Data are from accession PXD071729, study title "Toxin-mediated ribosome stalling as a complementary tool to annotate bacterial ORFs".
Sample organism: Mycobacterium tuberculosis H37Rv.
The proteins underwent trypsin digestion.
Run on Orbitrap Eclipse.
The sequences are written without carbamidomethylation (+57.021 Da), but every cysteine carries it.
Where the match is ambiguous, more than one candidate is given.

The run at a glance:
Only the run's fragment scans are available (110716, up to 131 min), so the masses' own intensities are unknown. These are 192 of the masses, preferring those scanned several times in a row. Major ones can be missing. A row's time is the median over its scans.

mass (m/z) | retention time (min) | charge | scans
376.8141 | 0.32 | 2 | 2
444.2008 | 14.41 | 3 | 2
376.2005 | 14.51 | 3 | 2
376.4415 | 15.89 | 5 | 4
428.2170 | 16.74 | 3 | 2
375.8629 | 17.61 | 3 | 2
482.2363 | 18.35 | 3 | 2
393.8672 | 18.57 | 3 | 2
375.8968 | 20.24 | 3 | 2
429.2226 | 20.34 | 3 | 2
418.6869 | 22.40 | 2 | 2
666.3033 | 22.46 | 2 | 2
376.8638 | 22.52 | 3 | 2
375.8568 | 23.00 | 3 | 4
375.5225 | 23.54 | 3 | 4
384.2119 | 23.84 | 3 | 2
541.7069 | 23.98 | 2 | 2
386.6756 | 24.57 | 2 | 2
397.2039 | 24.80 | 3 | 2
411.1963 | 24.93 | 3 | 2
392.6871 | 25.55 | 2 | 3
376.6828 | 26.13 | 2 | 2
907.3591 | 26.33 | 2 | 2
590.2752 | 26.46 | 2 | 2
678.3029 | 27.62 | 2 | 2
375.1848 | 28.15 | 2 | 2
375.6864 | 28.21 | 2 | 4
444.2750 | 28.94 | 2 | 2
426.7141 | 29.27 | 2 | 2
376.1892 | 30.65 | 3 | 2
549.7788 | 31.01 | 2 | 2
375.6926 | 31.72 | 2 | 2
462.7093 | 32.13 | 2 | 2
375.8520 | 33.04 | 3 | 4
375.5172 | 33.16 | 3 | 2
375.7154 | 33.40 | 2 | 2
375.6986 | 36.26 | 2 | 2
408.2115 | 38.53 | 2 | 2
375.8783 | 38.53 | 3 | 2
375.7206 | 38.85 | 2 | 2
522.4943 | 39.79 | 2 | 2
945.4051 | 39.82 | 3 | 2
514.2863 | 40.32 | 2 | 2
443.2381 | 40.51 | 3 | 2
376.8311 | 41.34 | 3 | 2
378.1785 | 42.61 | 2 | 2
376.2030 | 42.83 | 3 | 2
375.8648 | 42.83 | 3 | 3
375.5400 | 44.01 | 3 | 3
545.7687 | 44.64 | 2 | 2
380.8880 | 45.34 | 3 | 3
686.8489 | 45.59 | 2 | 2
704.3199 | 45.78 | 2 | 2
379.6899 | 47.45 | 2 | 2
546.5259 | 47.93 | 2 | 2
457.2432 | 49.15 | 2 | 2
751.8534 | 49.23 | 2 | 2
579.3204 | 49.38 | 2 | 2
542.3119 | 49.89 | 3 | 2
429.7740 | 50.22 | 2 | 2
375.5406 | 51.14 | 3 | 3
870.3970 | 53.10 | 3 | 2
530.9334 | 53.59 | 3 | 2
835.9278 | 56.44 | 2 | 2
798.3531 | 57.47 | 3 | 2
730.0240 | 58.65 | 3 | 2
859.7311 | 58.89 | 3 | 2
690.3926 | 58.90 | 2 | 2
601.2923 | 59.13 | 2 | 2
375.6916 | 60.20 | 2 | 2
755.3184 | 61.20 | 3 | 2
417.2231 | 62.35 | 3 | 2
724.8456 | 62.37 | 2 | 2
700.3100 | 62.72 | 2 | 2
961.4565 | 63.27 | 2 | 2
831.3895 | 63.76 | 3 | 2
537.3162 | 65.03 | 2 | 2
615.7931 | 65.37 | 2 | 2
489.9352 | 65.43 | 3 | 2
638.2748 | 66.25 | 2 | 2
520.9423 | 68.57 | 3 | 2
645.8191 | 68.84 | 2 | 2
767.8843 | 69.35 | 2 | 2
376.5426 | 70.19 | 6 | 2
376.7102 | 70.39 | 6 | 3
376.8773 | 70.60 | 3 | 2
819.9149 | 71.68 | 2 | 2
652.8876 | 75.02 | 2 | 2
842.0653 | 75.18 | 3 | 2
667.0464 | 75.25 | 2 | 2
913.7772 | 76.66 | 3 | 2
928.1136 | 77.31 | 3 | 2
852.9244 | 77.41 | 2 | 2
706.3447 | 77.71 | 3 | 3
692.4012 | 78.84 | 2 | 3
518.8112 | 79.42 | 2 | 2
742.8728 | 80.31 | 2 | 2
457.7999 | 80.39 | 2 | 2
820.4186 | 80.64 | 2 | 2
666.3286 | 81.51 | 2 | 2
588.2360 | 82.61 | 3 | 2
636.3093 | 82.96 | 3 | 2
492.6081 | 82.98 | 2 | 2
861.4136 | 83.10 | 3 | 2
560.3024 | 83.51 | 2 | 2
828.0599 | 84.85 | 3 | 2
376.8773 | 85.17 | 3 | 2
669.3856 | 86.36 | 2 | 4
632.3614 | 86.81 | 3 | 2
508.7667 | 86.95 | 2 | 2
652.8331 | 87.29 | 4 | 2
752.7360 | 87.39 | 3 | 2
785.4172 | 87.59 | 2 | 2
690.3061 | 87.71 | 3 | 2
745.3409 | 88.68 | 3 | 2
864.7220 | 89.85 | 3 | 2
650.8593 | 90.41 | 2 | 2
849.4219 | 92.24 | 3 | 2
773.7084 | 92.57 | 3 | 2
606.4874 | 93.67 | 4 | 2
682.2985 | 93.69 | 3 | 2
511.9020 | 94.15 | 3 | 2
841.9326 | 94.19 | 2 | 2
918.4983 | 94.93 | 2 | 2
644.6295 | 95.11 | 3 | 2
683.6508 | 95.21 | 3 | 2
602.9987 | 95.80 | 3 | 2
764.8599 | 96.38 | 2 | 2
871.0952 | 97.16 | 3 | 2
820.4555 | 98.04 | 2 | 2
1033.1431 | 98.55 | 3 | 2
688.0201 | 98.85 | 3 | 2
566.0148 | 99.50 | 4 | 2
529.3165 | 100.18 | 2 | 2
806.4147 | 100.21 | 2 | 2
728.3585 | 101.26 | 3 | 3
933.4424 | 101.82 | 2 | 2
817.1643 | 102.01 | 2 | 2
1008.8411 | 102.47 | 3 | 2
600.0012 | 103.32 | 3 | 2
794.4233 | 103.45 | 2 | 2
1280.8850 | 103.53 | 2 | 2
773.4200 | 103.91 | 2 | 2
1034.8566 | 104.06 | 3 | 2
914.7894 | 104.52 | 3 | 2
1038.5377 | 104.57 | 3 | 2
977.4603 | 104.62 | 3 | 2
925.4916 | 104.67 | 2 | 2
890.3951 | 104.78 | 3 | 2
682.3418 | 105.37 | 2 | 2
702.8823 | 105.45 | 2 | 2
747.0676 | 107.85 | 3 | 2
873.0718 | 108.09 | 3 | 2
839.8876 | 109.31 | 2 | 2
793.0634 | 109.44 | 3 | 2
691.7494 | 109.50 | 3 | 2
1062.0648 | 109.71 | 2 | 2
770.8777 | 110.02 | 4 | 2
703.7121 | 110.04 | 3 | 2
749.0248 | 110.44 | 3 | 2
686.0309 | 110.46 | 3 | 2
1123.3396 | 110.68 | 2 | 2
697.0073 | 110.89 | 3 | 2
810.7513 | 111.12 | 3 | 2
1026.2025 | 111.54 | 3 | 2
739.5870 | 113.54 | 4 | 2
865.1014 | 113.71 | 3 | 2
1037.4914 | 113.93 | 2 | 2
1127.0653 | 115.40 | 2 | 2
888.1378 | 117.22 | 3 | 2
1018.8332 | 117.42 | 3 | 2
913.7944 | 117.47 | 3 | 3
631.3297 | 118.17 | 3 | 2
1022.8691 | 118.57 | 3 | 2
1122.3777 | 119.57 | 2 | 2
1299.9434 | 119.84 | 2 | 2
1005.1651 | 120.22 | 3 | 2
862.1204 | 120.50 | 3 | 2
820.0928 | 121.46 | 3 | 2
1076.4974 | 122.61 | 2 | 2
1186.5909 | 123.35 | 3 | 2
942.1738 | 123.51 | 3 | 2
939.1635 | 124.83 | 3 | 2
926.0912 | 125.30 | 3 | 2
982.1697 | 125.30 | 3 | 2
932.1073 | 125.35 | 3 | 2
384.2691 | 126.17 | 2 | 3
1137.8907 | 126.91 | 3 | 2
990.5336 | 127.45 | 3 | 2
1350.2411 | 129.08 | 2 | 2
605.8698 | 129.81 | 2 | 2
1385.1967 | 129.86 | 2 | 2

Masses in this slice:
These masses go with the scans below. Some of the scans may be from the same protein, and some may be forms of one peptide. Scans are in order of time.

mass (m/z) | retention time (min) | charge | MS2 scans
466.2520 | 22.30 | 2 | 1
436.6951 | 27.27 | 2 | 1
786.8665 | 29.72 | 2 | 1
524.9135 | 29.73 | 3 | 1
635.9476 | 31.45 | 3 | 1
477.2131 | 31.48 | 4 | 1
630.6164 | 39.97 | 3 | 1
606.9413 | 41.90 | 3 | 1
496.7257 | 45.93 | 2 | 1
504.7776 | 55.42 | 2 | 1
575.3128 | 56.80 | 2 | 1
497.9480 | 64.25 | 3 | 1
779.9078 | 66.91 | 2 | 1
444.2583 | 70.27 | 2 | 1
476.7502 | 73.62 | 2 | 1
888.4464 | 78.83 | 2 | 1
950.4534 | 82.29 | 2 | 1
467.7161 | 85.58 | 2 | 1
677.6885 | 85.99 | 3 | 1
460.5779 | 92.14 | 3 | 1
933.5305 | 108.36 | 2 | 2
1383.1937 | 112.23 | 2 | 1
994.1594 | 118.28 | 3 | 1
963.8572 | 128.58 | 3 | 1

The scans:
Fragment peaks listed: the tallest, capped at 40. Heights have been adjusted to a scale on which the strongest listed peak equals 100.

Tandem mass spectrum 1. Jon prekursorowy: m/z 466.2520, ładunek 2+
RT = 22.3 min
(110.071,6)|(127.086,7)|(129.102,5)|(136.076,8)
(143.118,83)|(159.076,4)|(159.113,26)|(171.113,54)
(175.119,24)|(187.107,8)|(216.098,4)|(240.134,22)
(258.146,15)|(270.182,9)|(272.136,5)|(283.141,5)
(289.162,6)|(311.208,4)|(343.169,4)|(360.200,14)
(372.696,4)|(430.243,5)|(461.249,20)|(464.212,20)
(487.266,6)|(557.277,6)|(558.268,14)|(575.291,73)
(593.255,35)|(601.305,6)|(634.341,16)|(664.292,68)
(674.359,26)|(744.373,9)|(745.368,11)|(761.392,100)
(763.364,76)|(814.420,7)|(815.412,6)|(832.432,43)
What each peak is: 175.12 = y1 +R, 289.16 = y2 +N, 360.20 = y3 +A, 461.25 = y4 +T, 575.29 = y5 +N, 674.36 = y6 +V, 761.39 = y7 +S, 832.43 = y8 +A, 171.11 = b2 +VA, 258.15 = b3 +S, 272.14 = y2-NH3, 557.28 = y5-H2O, 558.27 = y5-NH3, 744.37 = y7-NH3, 814.42 = y8-H2O, 240.13 = b3-H2O, 143.12 = a2, 159.08 = internal AS, 159.11 = internal SV-CO, 187.11 = internal SV, 216.10 = internal NT
Assignment: VASVNTANR [confident, 99%]
Protein: Large ribosomal subunit protein uL23 (rplW, P9WHB9)

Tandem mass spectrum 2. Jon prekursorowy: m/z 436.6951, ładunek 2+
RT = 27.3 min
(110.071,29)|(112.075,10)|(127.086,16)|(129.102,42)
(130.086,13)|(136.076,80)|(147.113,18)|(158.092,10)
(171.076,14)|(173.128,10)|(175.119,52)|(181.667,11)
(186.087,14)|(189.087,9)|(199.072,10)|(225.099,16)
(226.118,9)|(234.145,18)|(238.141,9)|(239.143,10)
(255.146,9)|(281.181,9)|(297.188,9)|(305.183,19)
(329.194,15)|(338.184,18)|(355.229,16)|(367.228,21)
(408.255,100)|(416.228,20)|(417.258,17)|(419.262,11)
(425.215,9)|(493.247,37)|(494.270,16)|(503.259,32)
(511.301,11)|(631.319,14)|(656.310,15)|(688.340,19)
What each peak is: 147.11 = y1 +K, 234.15 = y2 +S, 305.18 = y3 +A, 493.25 = y5 +GM, 656.31 = y6 +Y, 129.10 = y1-H2O, 130.09 = y1-NH3, 199.07 = b2-H2O, 189.09 = a2, 136.08 = imm Y
Assignment: ESYGMASK [confident, 99%]
Protein: GMP reductase (guaB1, P9WKI3)

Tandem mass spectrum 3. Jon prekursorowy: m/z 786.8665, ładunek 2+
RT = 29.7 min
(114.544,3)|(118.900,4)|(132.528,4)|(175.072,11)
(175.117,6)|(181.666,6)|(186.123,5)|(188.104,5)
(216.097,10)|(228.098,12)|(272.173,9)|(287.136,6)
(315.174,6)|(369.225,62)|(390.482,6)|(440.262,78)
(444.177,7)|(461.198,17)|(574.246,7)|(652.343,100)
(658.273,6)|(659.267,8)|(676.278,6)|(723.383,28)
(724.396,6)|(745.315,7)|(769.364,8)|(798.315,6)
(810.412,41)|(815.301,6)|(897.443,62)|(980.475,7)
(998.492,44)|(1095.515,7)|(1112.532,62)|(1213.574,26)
What each peak is: 175.12 = y1 +R, 272.17 = y2 +P, 369.23 = y3 +P, 440.26 = y4 +A, 652.34 = y6 +PD, 723.38 = y7 +A, 810.41 = y8 +S, 897.44 = y9 +S, 998.49 = y10 +T, 1112.53 = y11 +N, 1213.57 = y12 +T, 175.07 = b2 +SS, 461.20 = b5 +ANT, 980.48 = y10-H2O, 1095.52 = y11-NH3, 228.10 = b3-H2O, 444.18 = b5-NH3, 658.27 = b7-H2O, 659.27 = b7-NH3, 745.32 = b8-H2O, 188.10 = internal NT-CO, 216.10 = internal NT, 287.14 = internal ANT
Assignment: SSANTNTSSAPDAPPR [confident, 99%]
Protein: HTH-type transcriptional repressor KstR (kstR, P96856)

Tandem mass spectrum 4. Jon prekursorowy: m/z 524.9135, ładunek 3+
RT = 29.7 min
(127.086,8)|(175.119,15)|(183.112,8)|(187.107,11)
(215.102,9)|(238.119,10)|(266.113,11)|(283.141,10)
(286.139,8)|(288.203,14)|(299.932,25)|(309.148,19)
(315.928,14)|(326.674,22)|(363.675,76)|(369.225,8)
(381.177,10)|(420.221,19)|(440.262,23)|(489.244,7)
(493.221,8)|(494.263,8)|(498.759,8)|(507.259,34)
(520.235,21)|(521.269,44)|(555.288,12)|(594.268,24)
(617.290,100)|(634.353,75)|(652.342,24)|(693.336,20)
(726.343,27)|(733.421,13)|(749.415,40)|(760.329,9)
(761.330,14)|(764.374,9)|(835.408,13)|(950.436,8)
Same neutral mass as scan 3, in a different charge state and at about the same time. Recurring here: that scan's y1, y3, y4 and y6.
What each peak is: 175.12 = y1 +R, 369.23 = y3 +PP, 440.26 = y4 +A, 555.29 = y5 +D, 652.34 = y6 +P, 326.67 = y6(2+)
Assignment: SSANTNTSSAPDAPPR [probable, 90%]
Protein: HTH-type transcriptional repressor KstR (kstR, P96856)
Probably mixed in: VDAAVTGCTR [z=2] - 215.10 = b2, 286.14 = b3, 493.22 = y4, 594.27 = y5, 693.34 = y6, 764.37 = y7, 835.41 = y8, 950.44 = y9

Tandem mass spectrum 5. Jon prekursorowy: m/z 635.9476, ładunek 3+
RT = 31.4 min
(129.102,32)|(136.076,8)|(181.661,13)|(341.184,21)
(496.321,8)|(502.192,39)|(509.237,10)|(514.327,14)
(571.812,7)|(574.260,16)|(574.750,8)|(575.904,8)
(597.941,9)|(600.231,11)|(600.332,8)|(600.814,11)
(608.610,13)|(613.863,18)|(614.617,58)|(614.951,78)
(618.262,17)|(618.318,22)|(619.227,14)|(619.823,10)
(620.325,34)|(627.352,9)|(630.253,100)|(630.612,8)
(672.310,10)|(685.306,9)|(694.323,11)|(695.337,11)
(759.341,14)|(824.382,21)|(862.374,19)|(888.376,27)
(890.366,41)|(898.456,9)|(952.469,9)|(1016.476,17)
What each peak is: 509.24 = y5, 672.31 = y6 +Y, 759.34 = y7 +S, 888.38 = y8 +E, 1016.48 = y9 +K, 502.19 = b4, 630.25 = b5 +Q, 890.37 = b7 +PY, 574.26 = b9(2+) +KE, 129.10 = y1-H2O, 695.34 = y7-CH4SO, 824.38 = y8-CH4SO, 694.32 = y12-NH3(2+), 862.37 = a7, 614.62 = precursor-CH4SO(3+), 136.08 = imm Y, 614.95 = precursor-CH4SO(3+) M+1
Assignment: DRDDQPYKESYGM(ox)ASK [probable, 90%]
Protein: GMP reductase (guaB1, P9WKI3)

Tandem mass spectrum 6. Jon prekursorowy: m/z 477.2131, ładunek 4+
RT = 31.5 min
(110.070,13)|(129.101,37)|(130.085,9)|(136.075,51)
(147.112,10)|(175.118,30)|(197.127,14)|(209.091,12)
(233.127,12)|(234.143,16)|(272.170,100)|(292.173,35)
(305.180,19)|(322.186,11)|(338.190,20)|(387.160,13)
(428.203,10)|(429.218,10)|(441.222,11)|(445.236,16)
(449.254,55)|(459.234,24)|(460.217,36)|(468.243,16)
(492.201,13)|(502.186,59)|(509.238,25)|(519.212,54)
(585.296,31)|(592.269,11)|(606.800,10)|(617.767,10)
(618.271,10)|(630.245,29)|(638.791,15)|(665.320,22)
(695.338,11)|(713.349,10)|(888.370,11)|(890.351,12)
Same neutral mass as scan 5, at another charge and at about the same time. Shared peaks include scan 5's b4, b5, b7, y5 and y8.
What each peak is: 147.11 = y1 +K, 234.14 = y2 +S, 305.18 = y3 +A, 509.24 = y5 +GM(ox), 888.37 = y8 +ESY, 638.79 = y11(2+) +PYK, 387.16 = b3 +DRD, 502.19 = b4 +D, 630.25 = b5 +Q, 890.35 = b7 +PY, 617.77 = b10(2+) +KES, 129.10 = y1-H2O, 130.09 = y1-NH3, 445.24 = y5-CH4SO, 136.08 = imm Y, 618.27 = b10(2+) M+1
Assignment: DRDDQPYKESYGM(ox)ASK [confident, 99%]
Protein: GMP reductase (guaB1, P9WKI3)

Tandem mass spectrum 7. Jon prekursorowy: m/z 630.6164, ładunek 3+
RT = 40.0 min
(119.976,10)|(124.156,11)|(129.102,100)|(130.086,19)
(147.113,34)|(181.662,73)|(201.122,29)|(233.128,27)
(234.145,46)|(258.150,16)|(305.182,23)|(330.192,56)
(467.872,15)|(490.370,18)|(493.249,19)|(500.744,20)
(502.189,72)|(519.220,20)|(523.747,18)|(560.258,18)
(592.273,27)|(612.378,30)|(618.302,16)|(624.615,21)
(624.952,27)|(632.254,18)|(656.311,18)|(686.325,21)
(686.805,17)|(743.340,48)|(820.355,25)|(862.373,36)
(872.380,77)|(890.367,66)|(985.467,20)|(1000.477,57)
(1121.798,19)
Relative to scan 5, this peptide measures about 15.99 Da lighter. Recurring here: scan 5's b4 and b7. Shifted by that mass: scan 5's y5 to 493.25, y6 to 656.31, y7 to 743.34, y8 to 872.38, y9 to 1000.48.
What each peak is: 147.11 = y1 +K, 234.15 = y2 +S, 305.18 = y3 +A, 493.25 = y5 +GM, 656.31 = y6 +Y, 743.34 = y7 +S, 872.38 = y8 +E, 1000.48 = y9 +K, 500.74 = y9(2+), 592.27 = y15(3+), 502.19 = b4, 890.37 = b7 +QPY, 129.10 = y1-H2O, 130.09 = y1-NH3, 686.33 = y12-NH3(2+), 862.37 = a7, 624.62 = precursor-H2O(3+), 624.95 = precursor-H2O(3+) M+1
Assignment: DRDDQPYKESYGMASK [confident, 99%]
Protein: GMP reductase (guaB1, P9WKI3)

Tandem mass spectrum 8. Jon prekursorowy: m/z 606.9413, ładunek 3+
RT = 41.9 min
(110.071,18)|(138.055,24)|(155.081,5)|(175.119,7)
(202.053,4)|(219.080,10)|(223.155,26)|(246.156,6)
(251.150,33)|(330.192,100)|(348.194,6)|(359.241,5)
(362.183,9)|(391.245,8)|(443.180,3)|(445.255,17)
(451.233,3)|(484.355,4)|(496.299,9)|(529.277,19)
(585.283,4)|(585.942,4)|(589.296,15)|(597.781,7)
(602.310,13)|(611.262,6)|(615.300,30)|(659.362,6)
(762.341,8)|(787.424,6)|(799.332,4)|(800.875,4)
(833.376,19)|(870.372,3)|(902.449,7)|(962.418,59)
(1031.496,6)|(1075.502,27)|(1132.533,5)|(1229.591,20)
What each peak is: 175.12 = y1 +R, 246.16 = y2 +A, 359.24 = y3 +I, 496.30 = y4 +H, 659.36 = y5 +Y, 787.42 = y6 +Q, 902.45 = y7 +D, 1031.50 = y8 +E, 1132.53 = y9 +T, 1229.59 = y10 +P, 615.30 = y10(2+), 800.88 = y14(2+), 219.08 = b2 +AM(ox), 155.08 = b2-CH4SO, 443.18 = internal PTED, 110.07 = imm H
Assignment: AM(ox)ANGEPTEDQYHIAR [confident, 99%]
Protein: HTH-type transcriptional repressor KstR (kstR, P96856)
Probably mixed in: HLEACPGCLR [z=2] - 251.15 = b2, 451.23 = b4, 602.31 = y5, 611.26 = b5, 762.34 = y6, 833.38 = y7, 962.42 = y8, 1075.50 = y9

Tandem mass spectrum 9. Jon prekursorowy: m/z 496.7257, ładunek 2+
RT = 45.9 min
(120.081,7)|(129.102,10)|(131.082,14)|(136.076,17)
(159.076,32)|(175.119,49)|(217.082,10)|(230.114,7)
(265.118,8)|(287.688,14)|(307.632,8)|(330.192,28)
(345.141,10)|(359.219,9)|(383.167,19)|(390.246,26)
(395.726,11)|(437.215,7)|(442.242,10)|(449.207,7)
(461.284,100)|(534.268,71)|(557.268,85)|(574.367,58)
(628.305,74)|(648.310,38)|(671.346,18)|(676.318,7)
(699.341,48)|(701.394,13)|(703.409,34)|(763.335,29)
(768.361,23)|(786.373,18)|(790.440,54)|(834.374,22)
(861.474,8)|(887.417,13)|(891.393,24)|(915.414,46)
What each peak is: 175.12 = y1 +R, 437.22 = y3 +FD, 534.27 = y4 +P, 648.31 = y5 +N, 763.34 = y6 +D, 834.37 = y7 +A, 891.39 = y8 +G, 159.08 = b2 +TG, 230.11 = b3 +A, 345.14 = b4 +D, 131.08 = a2, 120.08 = imm F
Assignment: TGADNPFDR [confident, 99%]
Protein: GMP reductase (guaB1, P9WKI3)
Probably mixed in: RDGIDAASEIASKR [z=3] - 390.25 = y3, 442.24 = b4, 461.28 = y4, 557.27 = b5, 574.37 = y5, 628.31 = b6, 699.34 = b7, 703.41 = y6, 786.37 = b8, 790.44 = y7, 861.47 = y8, 915.41 = b9

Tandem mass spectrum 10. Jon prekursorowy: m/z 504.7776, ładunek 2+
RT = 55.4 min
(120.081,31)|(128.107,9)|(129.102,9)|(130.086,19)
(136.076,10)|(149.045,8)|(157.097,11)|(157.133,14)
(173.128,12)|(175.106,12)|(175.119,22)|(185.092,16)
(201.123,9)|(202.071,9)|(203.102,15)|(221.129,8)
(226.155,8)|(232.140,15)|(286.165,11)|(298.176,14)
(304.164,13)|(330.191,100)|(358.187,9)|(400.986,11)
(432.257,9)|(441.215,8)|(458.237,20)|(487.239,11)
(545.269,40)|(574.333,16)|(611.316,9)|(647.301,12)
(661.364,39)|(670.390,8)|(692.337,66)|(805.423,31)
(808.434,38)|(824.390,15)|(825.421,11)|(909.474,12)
What each peak is: 175.12 = y1 +R, 574.33 = y5, 661.36 = y6 +S, 808.43 = y7 +F, 909.47 = y8 +T, 201.12 = b2 +VT, 173.13 = a2, 120.08 = imm F
Assignment: VTFSGTQLR [confident, 99%]
Protein: DUF5642 domain-containing protein (Rv0999, O05582)

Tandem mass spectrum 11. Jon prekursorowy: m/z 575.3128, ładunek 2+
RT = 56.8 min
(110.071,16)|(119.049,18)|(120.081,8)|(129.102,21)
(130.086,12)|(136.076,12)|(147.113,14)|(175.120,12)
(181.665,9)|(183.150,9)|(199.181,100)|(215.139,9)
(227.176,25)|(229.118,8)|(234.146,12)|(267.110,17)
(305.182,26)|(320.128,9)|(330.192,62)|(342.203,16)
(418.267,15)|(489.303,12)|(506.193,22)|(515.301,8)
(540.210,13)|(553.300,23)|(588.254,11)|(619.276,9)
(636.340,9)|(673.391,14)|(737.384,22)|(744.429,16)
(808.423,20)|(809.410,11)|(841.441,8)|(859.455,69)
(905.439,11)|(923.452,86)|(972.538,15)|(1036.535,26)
What each peak is: 147.11 = y1 +K, 234.15 = y2 +S, 305.18 = y3 +A, 418.27 = y4 +I, 489.30 = y5 +A, 636.34 = y6 +M(ox), 737.38 = y7 +T, 808.42 = y8 +A, 923.45 = y9 +D, 1036.54 = y10 +L, 227.18 = b2 +IL, 342.20 = b3 +D, 129.10 = y1-H2O, 130.09 = y1-NH3, 673.39 = y7-CH4SO, 744.43 = y8-CH4SO, 859.46 = y9-CH4SO, 905.44 = y9-H2O, 972.54 = y10-CH4SO, 199.18 = a2, 229.12 = internal LD, 320.13 = internal ATM(ox)
Assignment: ILDATM(ox)AIASK [confident, 99%]
Protein: HTH-type transcriptional repressor KstR (kstR, P96856)

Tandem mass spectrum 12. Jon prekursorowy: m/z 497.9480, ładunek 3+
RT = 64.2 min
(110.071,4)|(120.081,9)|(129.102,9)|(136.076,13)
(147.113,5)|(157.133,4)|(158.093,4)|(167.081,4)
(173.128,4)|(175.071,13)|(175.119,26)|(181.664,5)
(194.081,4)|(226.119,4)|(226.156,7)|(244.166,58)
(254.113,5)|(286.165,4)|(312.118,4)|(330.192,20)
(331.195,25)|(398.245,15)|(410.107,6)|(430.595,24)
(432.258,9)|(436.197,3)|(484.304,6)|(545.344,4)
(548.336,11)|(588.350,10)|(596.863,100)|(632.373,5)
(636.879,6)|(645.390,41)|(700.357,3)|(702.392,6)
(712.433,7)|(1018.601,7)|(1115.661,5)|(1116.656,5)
What each peak is: 175.12 = y1 +R, 712.43 = y6, 484.30 = y8(2+) +VR, 548.34 = y9(2+) +Q, 596.86 = y10(2+) +P, 398.25 = y10(3+), 645.39 = y11(2+) +P, 430.60 = y11(3+), 158.09 = y1-NH3, 588.35 = y10-NH3(2+), 636.88 = y11-NH3(2+), 175.07 = a2, 226.12 = internal PQ
Assignment: DSPPQVRPLIVDR [confident, 99%]
Protein: Thymidine phosphorylase (deoA, P9WFS1)

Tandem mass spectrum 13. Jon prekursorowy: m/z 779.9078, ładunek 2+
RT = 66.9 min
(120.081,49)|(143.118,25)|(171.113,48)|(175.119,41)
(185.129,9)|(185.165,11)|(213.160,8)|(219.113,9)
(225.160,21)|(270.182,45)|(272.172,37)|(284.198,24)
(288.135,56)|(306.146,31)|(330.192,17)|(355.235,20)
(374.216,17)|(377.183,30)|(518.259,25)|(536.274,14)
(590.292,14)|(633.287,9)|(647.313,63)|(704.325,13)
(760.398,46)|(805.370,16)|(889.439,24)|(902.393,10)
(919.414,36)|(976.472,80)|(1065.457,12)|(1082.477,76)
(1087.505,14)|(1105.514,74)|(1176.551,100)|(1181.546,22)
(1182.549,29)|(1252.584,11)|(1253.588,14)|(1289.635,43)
What each peak is: 175.12 = y1 +R, 374.22 = y3 +AQ, 590.29 = y5 +SE, 647.31 = y6 +G, 760.40 = y7 +L, 889.44 = y8 +E, 976.47 = y9 +S, 1105.51 = y10 +E, 1176.55 = y11 +A, 1289.64 = y12 +L, 171.11 = b2 +VA, 270.18 = b3 +V, 1087.51 = y10-H2O, 143.12 = a2, 185.13 = internal LA, 185.17 = internal VL-CO, 213.16 = internal VL, 284.20 = internal AVL, 355.24 = internal AVLA
Assignment: VAVLAESELGSEAQR [confident, 99%]
Protein: HTH-type transcriptional repressor KstR (kstR, P96856)
Probably mixed in: ASFAVYNTADEVDR [z=2] - 306.15 = b3, 377.18 = b4, 518.26 = y4, 633.29 = y5, 704.33 = y6, 805.37 = y7, 919.41 = y8, 1082.48 = y9, 1181.55 = y10, 1252.58 = y11

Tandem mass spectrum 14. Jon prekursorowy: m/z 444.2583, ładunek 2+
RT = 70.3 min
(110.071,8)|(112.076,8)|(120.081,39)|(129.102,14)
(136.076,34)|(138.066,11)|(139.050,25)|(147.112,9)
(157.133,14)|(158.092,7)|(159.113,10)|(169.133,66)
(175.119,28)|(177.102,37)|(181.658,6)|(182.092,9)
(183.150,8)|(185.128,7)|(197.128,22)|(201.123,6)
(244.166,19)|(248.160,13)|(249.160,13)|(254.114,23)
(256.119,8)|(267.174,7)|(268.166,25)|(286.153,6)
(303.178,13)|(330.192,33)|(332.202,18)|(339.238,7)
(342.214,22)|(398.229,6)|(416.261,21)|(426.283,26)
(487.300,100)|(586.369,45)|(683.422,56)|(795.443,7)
What each peak is: 175.12 = y1 +R, 303.18 = y3 +GA, 416.26 = y4 +L, 487.30 = y5 +A, 586.37 = y6 +V, 683.42 = y7 +P, 342.21 = y7(2+), 158.09 = y1-NH3, 286.15 = y3-NH3, 177.10 = a2, 157.13 = internal AL-CO, 169.13 = internal PV-CO, 185.13 = internal AL, 197.13 = internal PV, 268.17 = internal PVA, 120.08 = imm F
Assignment: GFPVALGAR [confident, 99%]
Protein: Probable oxidoreductase (Rv0765c, I6WZD9)

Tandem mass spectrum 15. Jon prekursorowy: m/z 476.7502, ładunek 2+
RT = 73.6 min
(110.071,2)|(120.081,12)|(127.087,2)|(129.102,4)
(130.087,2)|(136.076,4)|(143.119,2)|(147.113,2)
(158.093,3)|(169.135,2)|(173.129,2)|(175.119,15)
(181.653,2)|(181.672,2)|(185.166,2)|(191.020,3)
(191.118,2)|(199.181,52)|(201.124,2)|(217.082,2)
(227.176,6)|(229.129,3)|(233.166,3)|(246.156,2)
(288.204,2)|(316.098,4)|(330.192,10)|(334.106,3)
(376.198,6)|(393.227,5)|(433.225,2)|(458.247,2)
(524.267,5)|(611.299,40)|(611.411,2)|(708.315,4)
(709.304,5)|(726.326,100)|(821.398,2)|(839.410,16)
What each peak is: 175.12 = y1 +R, 246.16 = y2 +A, 393.23 = y3 +F, 524.27 = y4 +M, 611.30 = y5 +S, 726.33 = y6 +D, 839.41 = y7 +I, 227.18 = b2 +LI, 158.09 = y1-NH3, 229.13 = y2-NH3, 376.20 = y3-NH3, 708.32 = y6-H2O, 709.30 = y6-NH3, 821.40 = y7-H2O, 199.18 = a2, 316.10 = internal DSM-H2O, 334.11 = internal DSM, 120.08 = imm F
Assignment: LIDSMFAR [confident, 99%]
Protein: HTH-type transcriptional repressor KstR (kstR, P96856)

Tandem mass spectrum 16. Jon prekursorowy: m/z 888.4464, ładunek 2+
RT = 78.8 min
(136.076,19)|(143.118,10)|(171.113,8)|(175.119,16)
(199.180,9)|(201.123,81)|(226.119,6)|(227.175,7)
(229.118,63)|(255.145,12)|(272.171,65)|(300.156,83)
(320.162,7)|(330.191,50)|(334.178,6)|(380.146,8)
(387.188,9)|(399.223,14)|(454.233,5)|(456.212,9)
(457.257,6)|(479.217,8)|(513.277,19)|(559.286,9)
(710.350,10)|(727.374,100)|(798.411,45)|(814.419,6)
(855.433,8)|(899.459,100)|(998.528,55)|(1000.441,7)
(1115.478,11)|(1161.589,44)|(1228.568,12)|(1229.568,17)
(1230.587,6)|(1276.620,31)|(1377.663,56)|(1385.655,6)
What each peak is: 175.12 = y1 +R, 272.17 = y2 +P, 559.29 = y5 +GTE, 727.37 = y7 +PA, 798.41 = y8 +A, 899.46 = y9 +T, 998.53 = y10 +V, 1161.59 = y11 +Y, 1276.62 = y12 +D, 1377.66 = y13 +T, 229.12 = b2 +DI, 300.16 = b3 +A, 399.22 = b4 +V, 255.15 = y2-NH3, 710.35 = y7-NH3, 201.12 = a2, 143.12 = internal AV-CO, 171.11 = internal AV, 226.12 = internal PAG, 380.15 = internal TDY, 387.19 = internal AVTD, 456.21 = internal PAGTE, 479.22 = internal VTDY, 136.08 = imm Y
Assignment: DIAVTDYVTAPAGTEPR [confident, 99%]
Protein: GMP reductase (guaB1, P9WKI3)

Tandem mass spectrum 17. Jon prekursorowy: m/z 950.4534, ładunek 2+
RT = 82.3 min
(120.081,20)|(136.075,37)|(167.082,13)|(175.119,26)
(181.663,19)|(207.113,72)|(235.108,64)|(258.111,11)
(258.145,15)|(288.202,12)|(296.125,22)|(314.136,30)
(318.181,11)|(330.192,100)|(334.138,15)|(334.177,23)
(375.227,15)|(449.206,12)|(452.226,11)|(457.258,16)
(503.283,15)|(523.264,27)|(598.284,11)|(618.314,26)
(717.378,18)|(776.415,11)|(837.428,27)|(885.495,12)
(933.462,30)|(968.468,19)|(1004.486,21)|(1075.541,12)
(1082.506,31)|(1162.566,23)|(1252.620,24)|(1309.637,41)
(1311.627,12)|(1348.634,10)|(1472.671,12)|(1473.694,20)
What each peak is: 375.23 = y3 +VEK, 503.28 = y4 +Q, 618.31 = y5 +D, 717.38 = y6 +V, 933.46 = y8 +SE, 1004.49 = y9 +A, 1075.54 = y10 +A, 1162.57 = y11 +S, 1348.63 = y13 +DA, 235.11 = b2 +AY, 334.18 = b3 +V, 258.15 = y2-H2O, 207.11 = a2, 258.11 = internal ADA, 318.18 = internal VFA, 120.08 = imm F, 136.08 = imm Y
Assignment: AYVFADASAASEVDQVEK [confident, 99%]
Protein: HTH-type transcriptional repressor KstR (kstR, P96856)
Probably mixed in: IPSEYGGLNMSQVAYNR [z=2] - 175.12 = y1, 452.23 = y3, 523.26 = y4, 837.43 = y7, 968.47 = y8, 1082.51 = y9, 1252.62 = y11, 1309.64 = y12

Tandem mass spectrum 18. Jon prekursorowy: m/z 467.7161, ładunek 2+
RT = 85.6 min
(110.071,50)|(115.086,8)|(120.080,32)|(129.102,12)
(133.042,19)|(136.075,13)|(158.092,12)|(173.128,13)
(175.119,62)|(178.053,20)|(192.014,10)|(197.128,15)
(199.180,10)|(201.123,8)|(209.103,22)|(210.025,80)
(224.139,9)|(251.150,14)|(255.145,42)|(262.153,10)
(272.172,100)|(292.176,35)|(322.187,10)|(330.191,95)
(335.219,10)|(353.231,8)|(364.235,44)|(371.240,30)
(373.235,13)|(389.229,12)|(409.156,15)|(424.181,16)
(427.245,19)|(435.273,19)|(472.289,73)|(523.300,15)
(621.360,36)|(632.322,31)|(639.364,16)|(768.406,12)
What each peak is: -
Assignment: unassigned
Seems to contain ions of: LLHAFGECTVPR [z=3] - 175.12 = y1, 272.17 = y2, 364.24 = b3, 371.24 = y3, 435.27 = b4, 472.29 = y4, 632.32 = y5, 639.36 = b6, 768.41 = b7

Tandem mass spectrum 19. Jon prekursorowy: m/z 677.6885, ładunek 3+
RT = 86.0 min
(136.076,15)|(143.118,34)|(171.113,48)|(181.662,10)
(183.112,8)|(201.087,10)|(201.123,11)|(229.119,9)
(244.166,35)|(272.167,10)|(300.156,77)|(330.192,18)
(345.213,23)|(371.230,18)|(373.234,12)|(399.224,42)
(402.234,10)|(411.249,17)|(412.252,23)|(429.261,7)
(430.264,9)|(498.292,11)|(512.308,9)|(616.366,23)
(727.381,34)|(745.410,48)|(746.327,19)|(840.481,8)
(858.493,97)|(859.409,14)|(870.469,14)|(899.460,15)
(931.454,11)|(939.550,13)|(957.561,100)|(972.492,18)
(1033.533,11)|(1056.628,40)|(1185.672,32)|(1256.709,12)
What each peak is: 727.38 = y7, 899.46 = y9 +TA, 870.47 = b8, 1033.53 = b9 +Y, 136.08 = imm Y
Assignment: VRDIAVTDYVTAPAGTEPR [probable, 90%]
Protein: GMP reductase (guaB1, P9WKI3)
Probably mixed in: VAEVVLETLGTPK [z=2] - 171.11 = b2, 244.17 = y2, 300.16 = b3, 345.21 = y3, 399.22 = b4, 402.23 = y4, 498.29 = b5, 616.37 = y6, 745.41 = y7, 858.49 = y8, 957.56 = y9, 1056.63 = y10, 1185.67 = y11, 1256.71 = y12

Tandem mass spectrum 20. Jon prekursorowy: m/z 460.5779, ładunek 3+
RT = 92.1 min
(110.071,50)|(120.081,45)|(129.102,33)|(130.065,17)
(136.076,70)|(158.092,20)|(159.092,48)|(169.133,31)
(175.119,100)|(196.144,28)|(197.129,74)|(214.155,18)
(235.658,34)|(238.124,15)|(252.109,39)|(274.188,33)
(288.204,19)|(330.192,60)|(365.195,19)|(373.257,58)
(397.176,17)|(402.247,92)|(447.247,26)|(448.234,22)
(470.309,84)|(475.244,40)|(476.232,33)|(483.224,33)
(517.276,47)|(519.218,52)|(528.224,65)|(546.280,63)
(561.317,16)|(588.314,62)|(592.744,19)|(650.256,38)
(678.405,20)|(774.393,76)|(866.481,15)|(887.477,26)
What each peak is: 175.12 = y1 +R, 288.20 = y2 +I, 402.25 = y4 +GG, 517.28 = y5 +D, 588.31 = y6 +A, 774.39 = y7 +W, 887.48 = y8 +I, 158.09 = y1-NH3, 475.24 = b5-H2O, 476.23 = b5-NH3, 238.12 = b5-H2O(2+), 214.16 = a2, 252.11 = internal GGH, 365.20 = internal LGGH, 110.07 = imm H, 159.09 = imm W
Assignment: QLGGHIWADGGIR [confident, 99%]
Protein: GMP reductase (guaB1, P9WKI3)

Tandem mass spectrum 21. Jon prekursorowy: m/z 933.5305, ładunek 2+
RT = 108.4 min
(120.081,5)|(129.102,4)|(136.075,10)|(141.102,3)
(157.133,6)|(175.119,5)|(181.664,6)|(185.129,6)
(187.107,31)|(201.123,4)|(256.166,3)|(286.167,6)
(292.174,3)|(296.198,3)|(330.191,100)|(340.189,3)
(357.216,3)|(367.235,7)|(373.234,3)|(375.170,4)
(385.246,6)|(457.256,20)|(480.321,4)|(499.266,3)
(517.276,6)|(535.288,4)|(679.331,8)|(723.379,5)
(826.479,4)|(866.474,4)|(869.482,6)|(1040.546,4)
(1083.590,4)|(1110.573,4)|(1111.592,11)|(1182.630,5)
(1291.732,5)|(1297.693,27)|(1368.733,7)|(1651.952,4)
What each peak is: 187.11 = y2 +PA, 1297.69 = y13, 1368.73 = y14 +A, 185.13 = b2 +AI, 385.25 = b4 +VT, 1291.73 = b13, 1182.63 = y12-H2O, 367.24 = b4-H2O, 480.32 = b5-H2O, 157.13 = a2, 120.08 = imm F
Assignment: AIVTLAPGSRPIDLFGAPA [probable, 90%]
Protein: Large ribosomal subunit protein uL23 (rplW, P9WHB9)

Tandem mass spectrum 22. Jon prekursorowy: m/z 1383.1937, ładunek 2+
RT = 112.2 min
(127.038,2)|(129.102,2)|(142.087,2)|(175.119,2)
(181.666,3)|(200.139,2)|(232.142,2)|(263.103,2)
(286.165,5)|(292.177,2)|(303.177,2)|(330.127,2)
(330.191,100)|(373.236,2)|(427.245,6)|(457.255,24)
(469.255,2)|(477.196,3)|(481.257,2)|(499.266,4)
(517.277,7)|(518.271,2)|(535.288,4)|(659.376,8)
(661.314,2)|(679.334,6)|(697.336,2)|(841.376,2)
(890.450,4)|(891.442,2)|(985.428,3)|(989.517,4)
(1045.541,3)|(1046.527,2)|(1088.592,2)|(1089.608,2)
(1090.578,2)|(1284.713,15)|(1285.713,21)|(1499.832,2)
What each peak is: 175.12 = y1 +R, 232.14 = y2 +G, 303.18 = y3 +A, 890.45 = y9, 989.52 = y10 +V, 1088.59 = y11 +V, 1284.71 = y13 +PV, 263.10 = b2 +FD, 477.20 = b4 +VD, 1285.71 = y13 M+1
Assignment: FDVDLSTADGSGTTIPVVVANMTAVAGR selected as M+1 [probable, 90%]
Protein: GMP reductase (guaB1, P9WKI3)

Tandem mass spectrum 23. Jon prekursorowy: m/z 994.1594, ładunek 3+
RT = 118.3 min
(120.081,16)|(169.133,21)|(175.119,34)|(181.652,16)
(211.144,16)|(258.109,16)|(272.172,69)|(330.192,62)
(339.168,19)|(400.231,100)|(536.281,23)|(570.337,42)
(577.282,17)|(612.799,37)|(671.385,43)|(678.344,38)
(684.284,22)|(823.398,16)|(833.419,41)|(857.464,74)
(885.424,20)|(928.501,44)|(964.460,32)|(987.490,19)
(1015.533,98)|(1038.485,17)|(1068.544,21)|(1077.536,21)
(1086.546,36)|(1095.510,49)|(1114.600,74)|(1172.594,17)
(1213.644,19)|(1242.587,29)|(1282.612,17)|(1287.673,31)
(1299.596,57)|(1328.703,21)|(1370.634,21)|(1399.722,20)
What each peak is: 175.12 = y1 +R, 536.28 = y4 +VFD, 823.40 = y7 +TAD, 1038.49 = y9 +NT, 1095.51 = y10 +G, 1299.60 = y12 +GF, 1370.63 = y13 +A, 1242.59 = b12, 1282.61 = y25-NH3(2+), 120.08 = imm F
Assignment: TINAQQAELDSALLAAAGFGNTTADVFDR [probable, 90%]
Protein: Mce-family protein Mce1A (mce1A, Q79FZ9)
Probably mixed in: EQVMLKEEVGPDDIADVVSAWTGIPAGR [z=3] - 258.11 = b2, 400.23 = y4, 570.34 = y6, 671.39 = y7, 857.46 = y8, 928.50 = y9, 1015.53 = y10, 1086.55 = b9, 1114.60 = y11, 1328.70 = y13

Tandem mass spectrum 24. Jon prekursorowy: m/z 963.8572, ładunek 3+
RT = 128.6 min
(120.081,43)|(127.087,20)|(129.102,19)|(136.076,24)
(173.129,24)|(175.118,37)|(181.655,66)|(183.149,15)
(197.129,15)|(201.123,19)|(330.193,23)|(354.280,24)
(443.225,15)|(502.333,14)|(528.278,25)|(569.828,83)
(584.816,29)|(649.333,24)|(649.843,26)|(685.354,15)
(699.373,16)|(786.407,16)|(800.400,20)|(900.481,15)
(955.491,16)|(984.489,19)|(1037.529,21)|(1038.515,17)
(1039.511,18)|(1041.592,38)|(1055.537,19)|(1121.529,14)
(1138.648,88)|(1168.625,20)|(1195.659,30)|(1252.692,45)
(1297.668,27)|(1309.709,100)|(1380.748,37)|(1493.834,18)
What each peak is: 175.12 = y1 +R, 502.33 = y4 +LTL, 1041.59 = y9, 1138.65 = y10 +P, 569.83 = y10(2+), 1195.66 = y11 +G, 1252.69 = y12 +G, 1309.71 = y13 +G, 1380.75 = y14 +A, 1493.83 = y15 +L, 201.12 = b2 +TV, 443.23 = b5 +GNA, 685.35 = b7 +LE, 984.49 = b10 +VAE, 1055.54 = b11 +A, 1168.63 = b12 +L, 1297.67 = b13 +E, 1037.53 = b11-H2O, 1038.52 = b11-NH3, 173.13 = a2, 1039.51 = b11-NH3 M+1
Assignment: TVGNALEVAEALEVLAGGGPPDVVELTLR [confident, 99%]
Protein: Thymidine phosphorylase (deoA, P9WFS1)

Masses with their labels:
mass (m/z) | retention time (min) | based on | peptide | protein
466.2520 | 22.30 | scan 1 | VASVNTANR | rplW
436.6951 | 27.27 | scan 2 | ESYGMASK | guaB1
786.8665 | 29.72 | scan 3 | SSANTNTSSAPDAPPR | kstR
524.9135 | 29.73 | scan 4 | SSANTNTSSAPDAPPR | kstR
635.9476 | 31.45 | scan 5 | DRDDQPYKESYGM(ox)ASK | guaB1
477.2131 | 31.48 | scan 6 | DRDDQPYKESYGM(ox)ASK | guaB1
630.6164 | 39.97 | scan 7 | DRDDQPYKESYGMASK | guaB1
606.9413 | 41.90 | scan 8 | AM(ox)ANGEPTEDQYHIAR | kstR
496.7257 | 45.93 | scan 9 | TGADNPFDR | guaB1
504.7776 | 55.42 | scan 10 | VTFSGTQLR | DUF5642 domain-containing protein (O05582)
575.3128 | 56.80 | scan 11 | ILDATM(ox)AIASK | kstR
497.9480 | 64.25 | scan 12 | DSPPQVRPLIVDR | deoA
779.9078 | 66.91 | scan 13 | VAVLAESELGSEAQR | kstR
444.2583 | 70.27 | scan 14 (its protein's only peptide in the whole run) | GFPVALGAR | Probable oxidoreductase (I6WZD9) (rests on one peptide)
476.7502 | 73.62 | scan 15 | LIDSMFAR | kstR
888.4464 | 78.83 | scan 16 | DIAVTDYVTAPAGTEPR | guaB1
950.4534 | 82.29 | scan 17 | AYVFADASAASEVDQVEK | kstR
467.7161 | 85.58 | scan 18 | unassigned | -
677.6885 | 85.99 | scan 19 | VRDIAVTDYVTAPAGTEPR | guaB1
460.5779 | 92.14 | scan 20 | QLGGHIWADGGIR | guaB1
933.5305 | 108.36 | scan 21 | AIVTLAPGSRPIDLFGAPA | rplW
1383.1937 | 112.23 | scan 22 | FDVDLSTADGSGTTIPVVVANMTAVAGR selected as M+1 | guaB1
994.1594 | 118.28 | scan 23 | TINAQQAELDSALLAAAGFGNTTADVFDR | mce1A
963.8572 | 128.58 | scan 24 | TVGNALEVAEALEVLAGGGPPDVVELTLR | deoA

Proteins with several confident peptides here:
- Scans 1 and 21: 2 peptides of Large ribosomal subunit protein uL23 (rplW, P9WHB9). These scans cover residues 54-62 and 82-100 of its 100 residues.
- Scans 2, 5, 6, 7, 9, 16, 19, 20 and 22: 7 peptides of GMP reductase (guaB1, P9WKI3). These scans cover residues 32-59, 150-168, 328-340, 375-390 and 397-405 of its 479 residues.
- Scans 3, 4, 8, 11, 13, 15 and 17: 6 peptides of HTH-type transcriptional repressor KstR (kstR, P96856). These scans cover residues 2-17, 22-36, 42-52 and 138-179 of its 220 residues.
- Scans 12 and 24: 2 peptides of Thymidine phosphorylase (deoA, P9WFS1). These scans cover residues 250-278 and 413-425 of its 427 residues.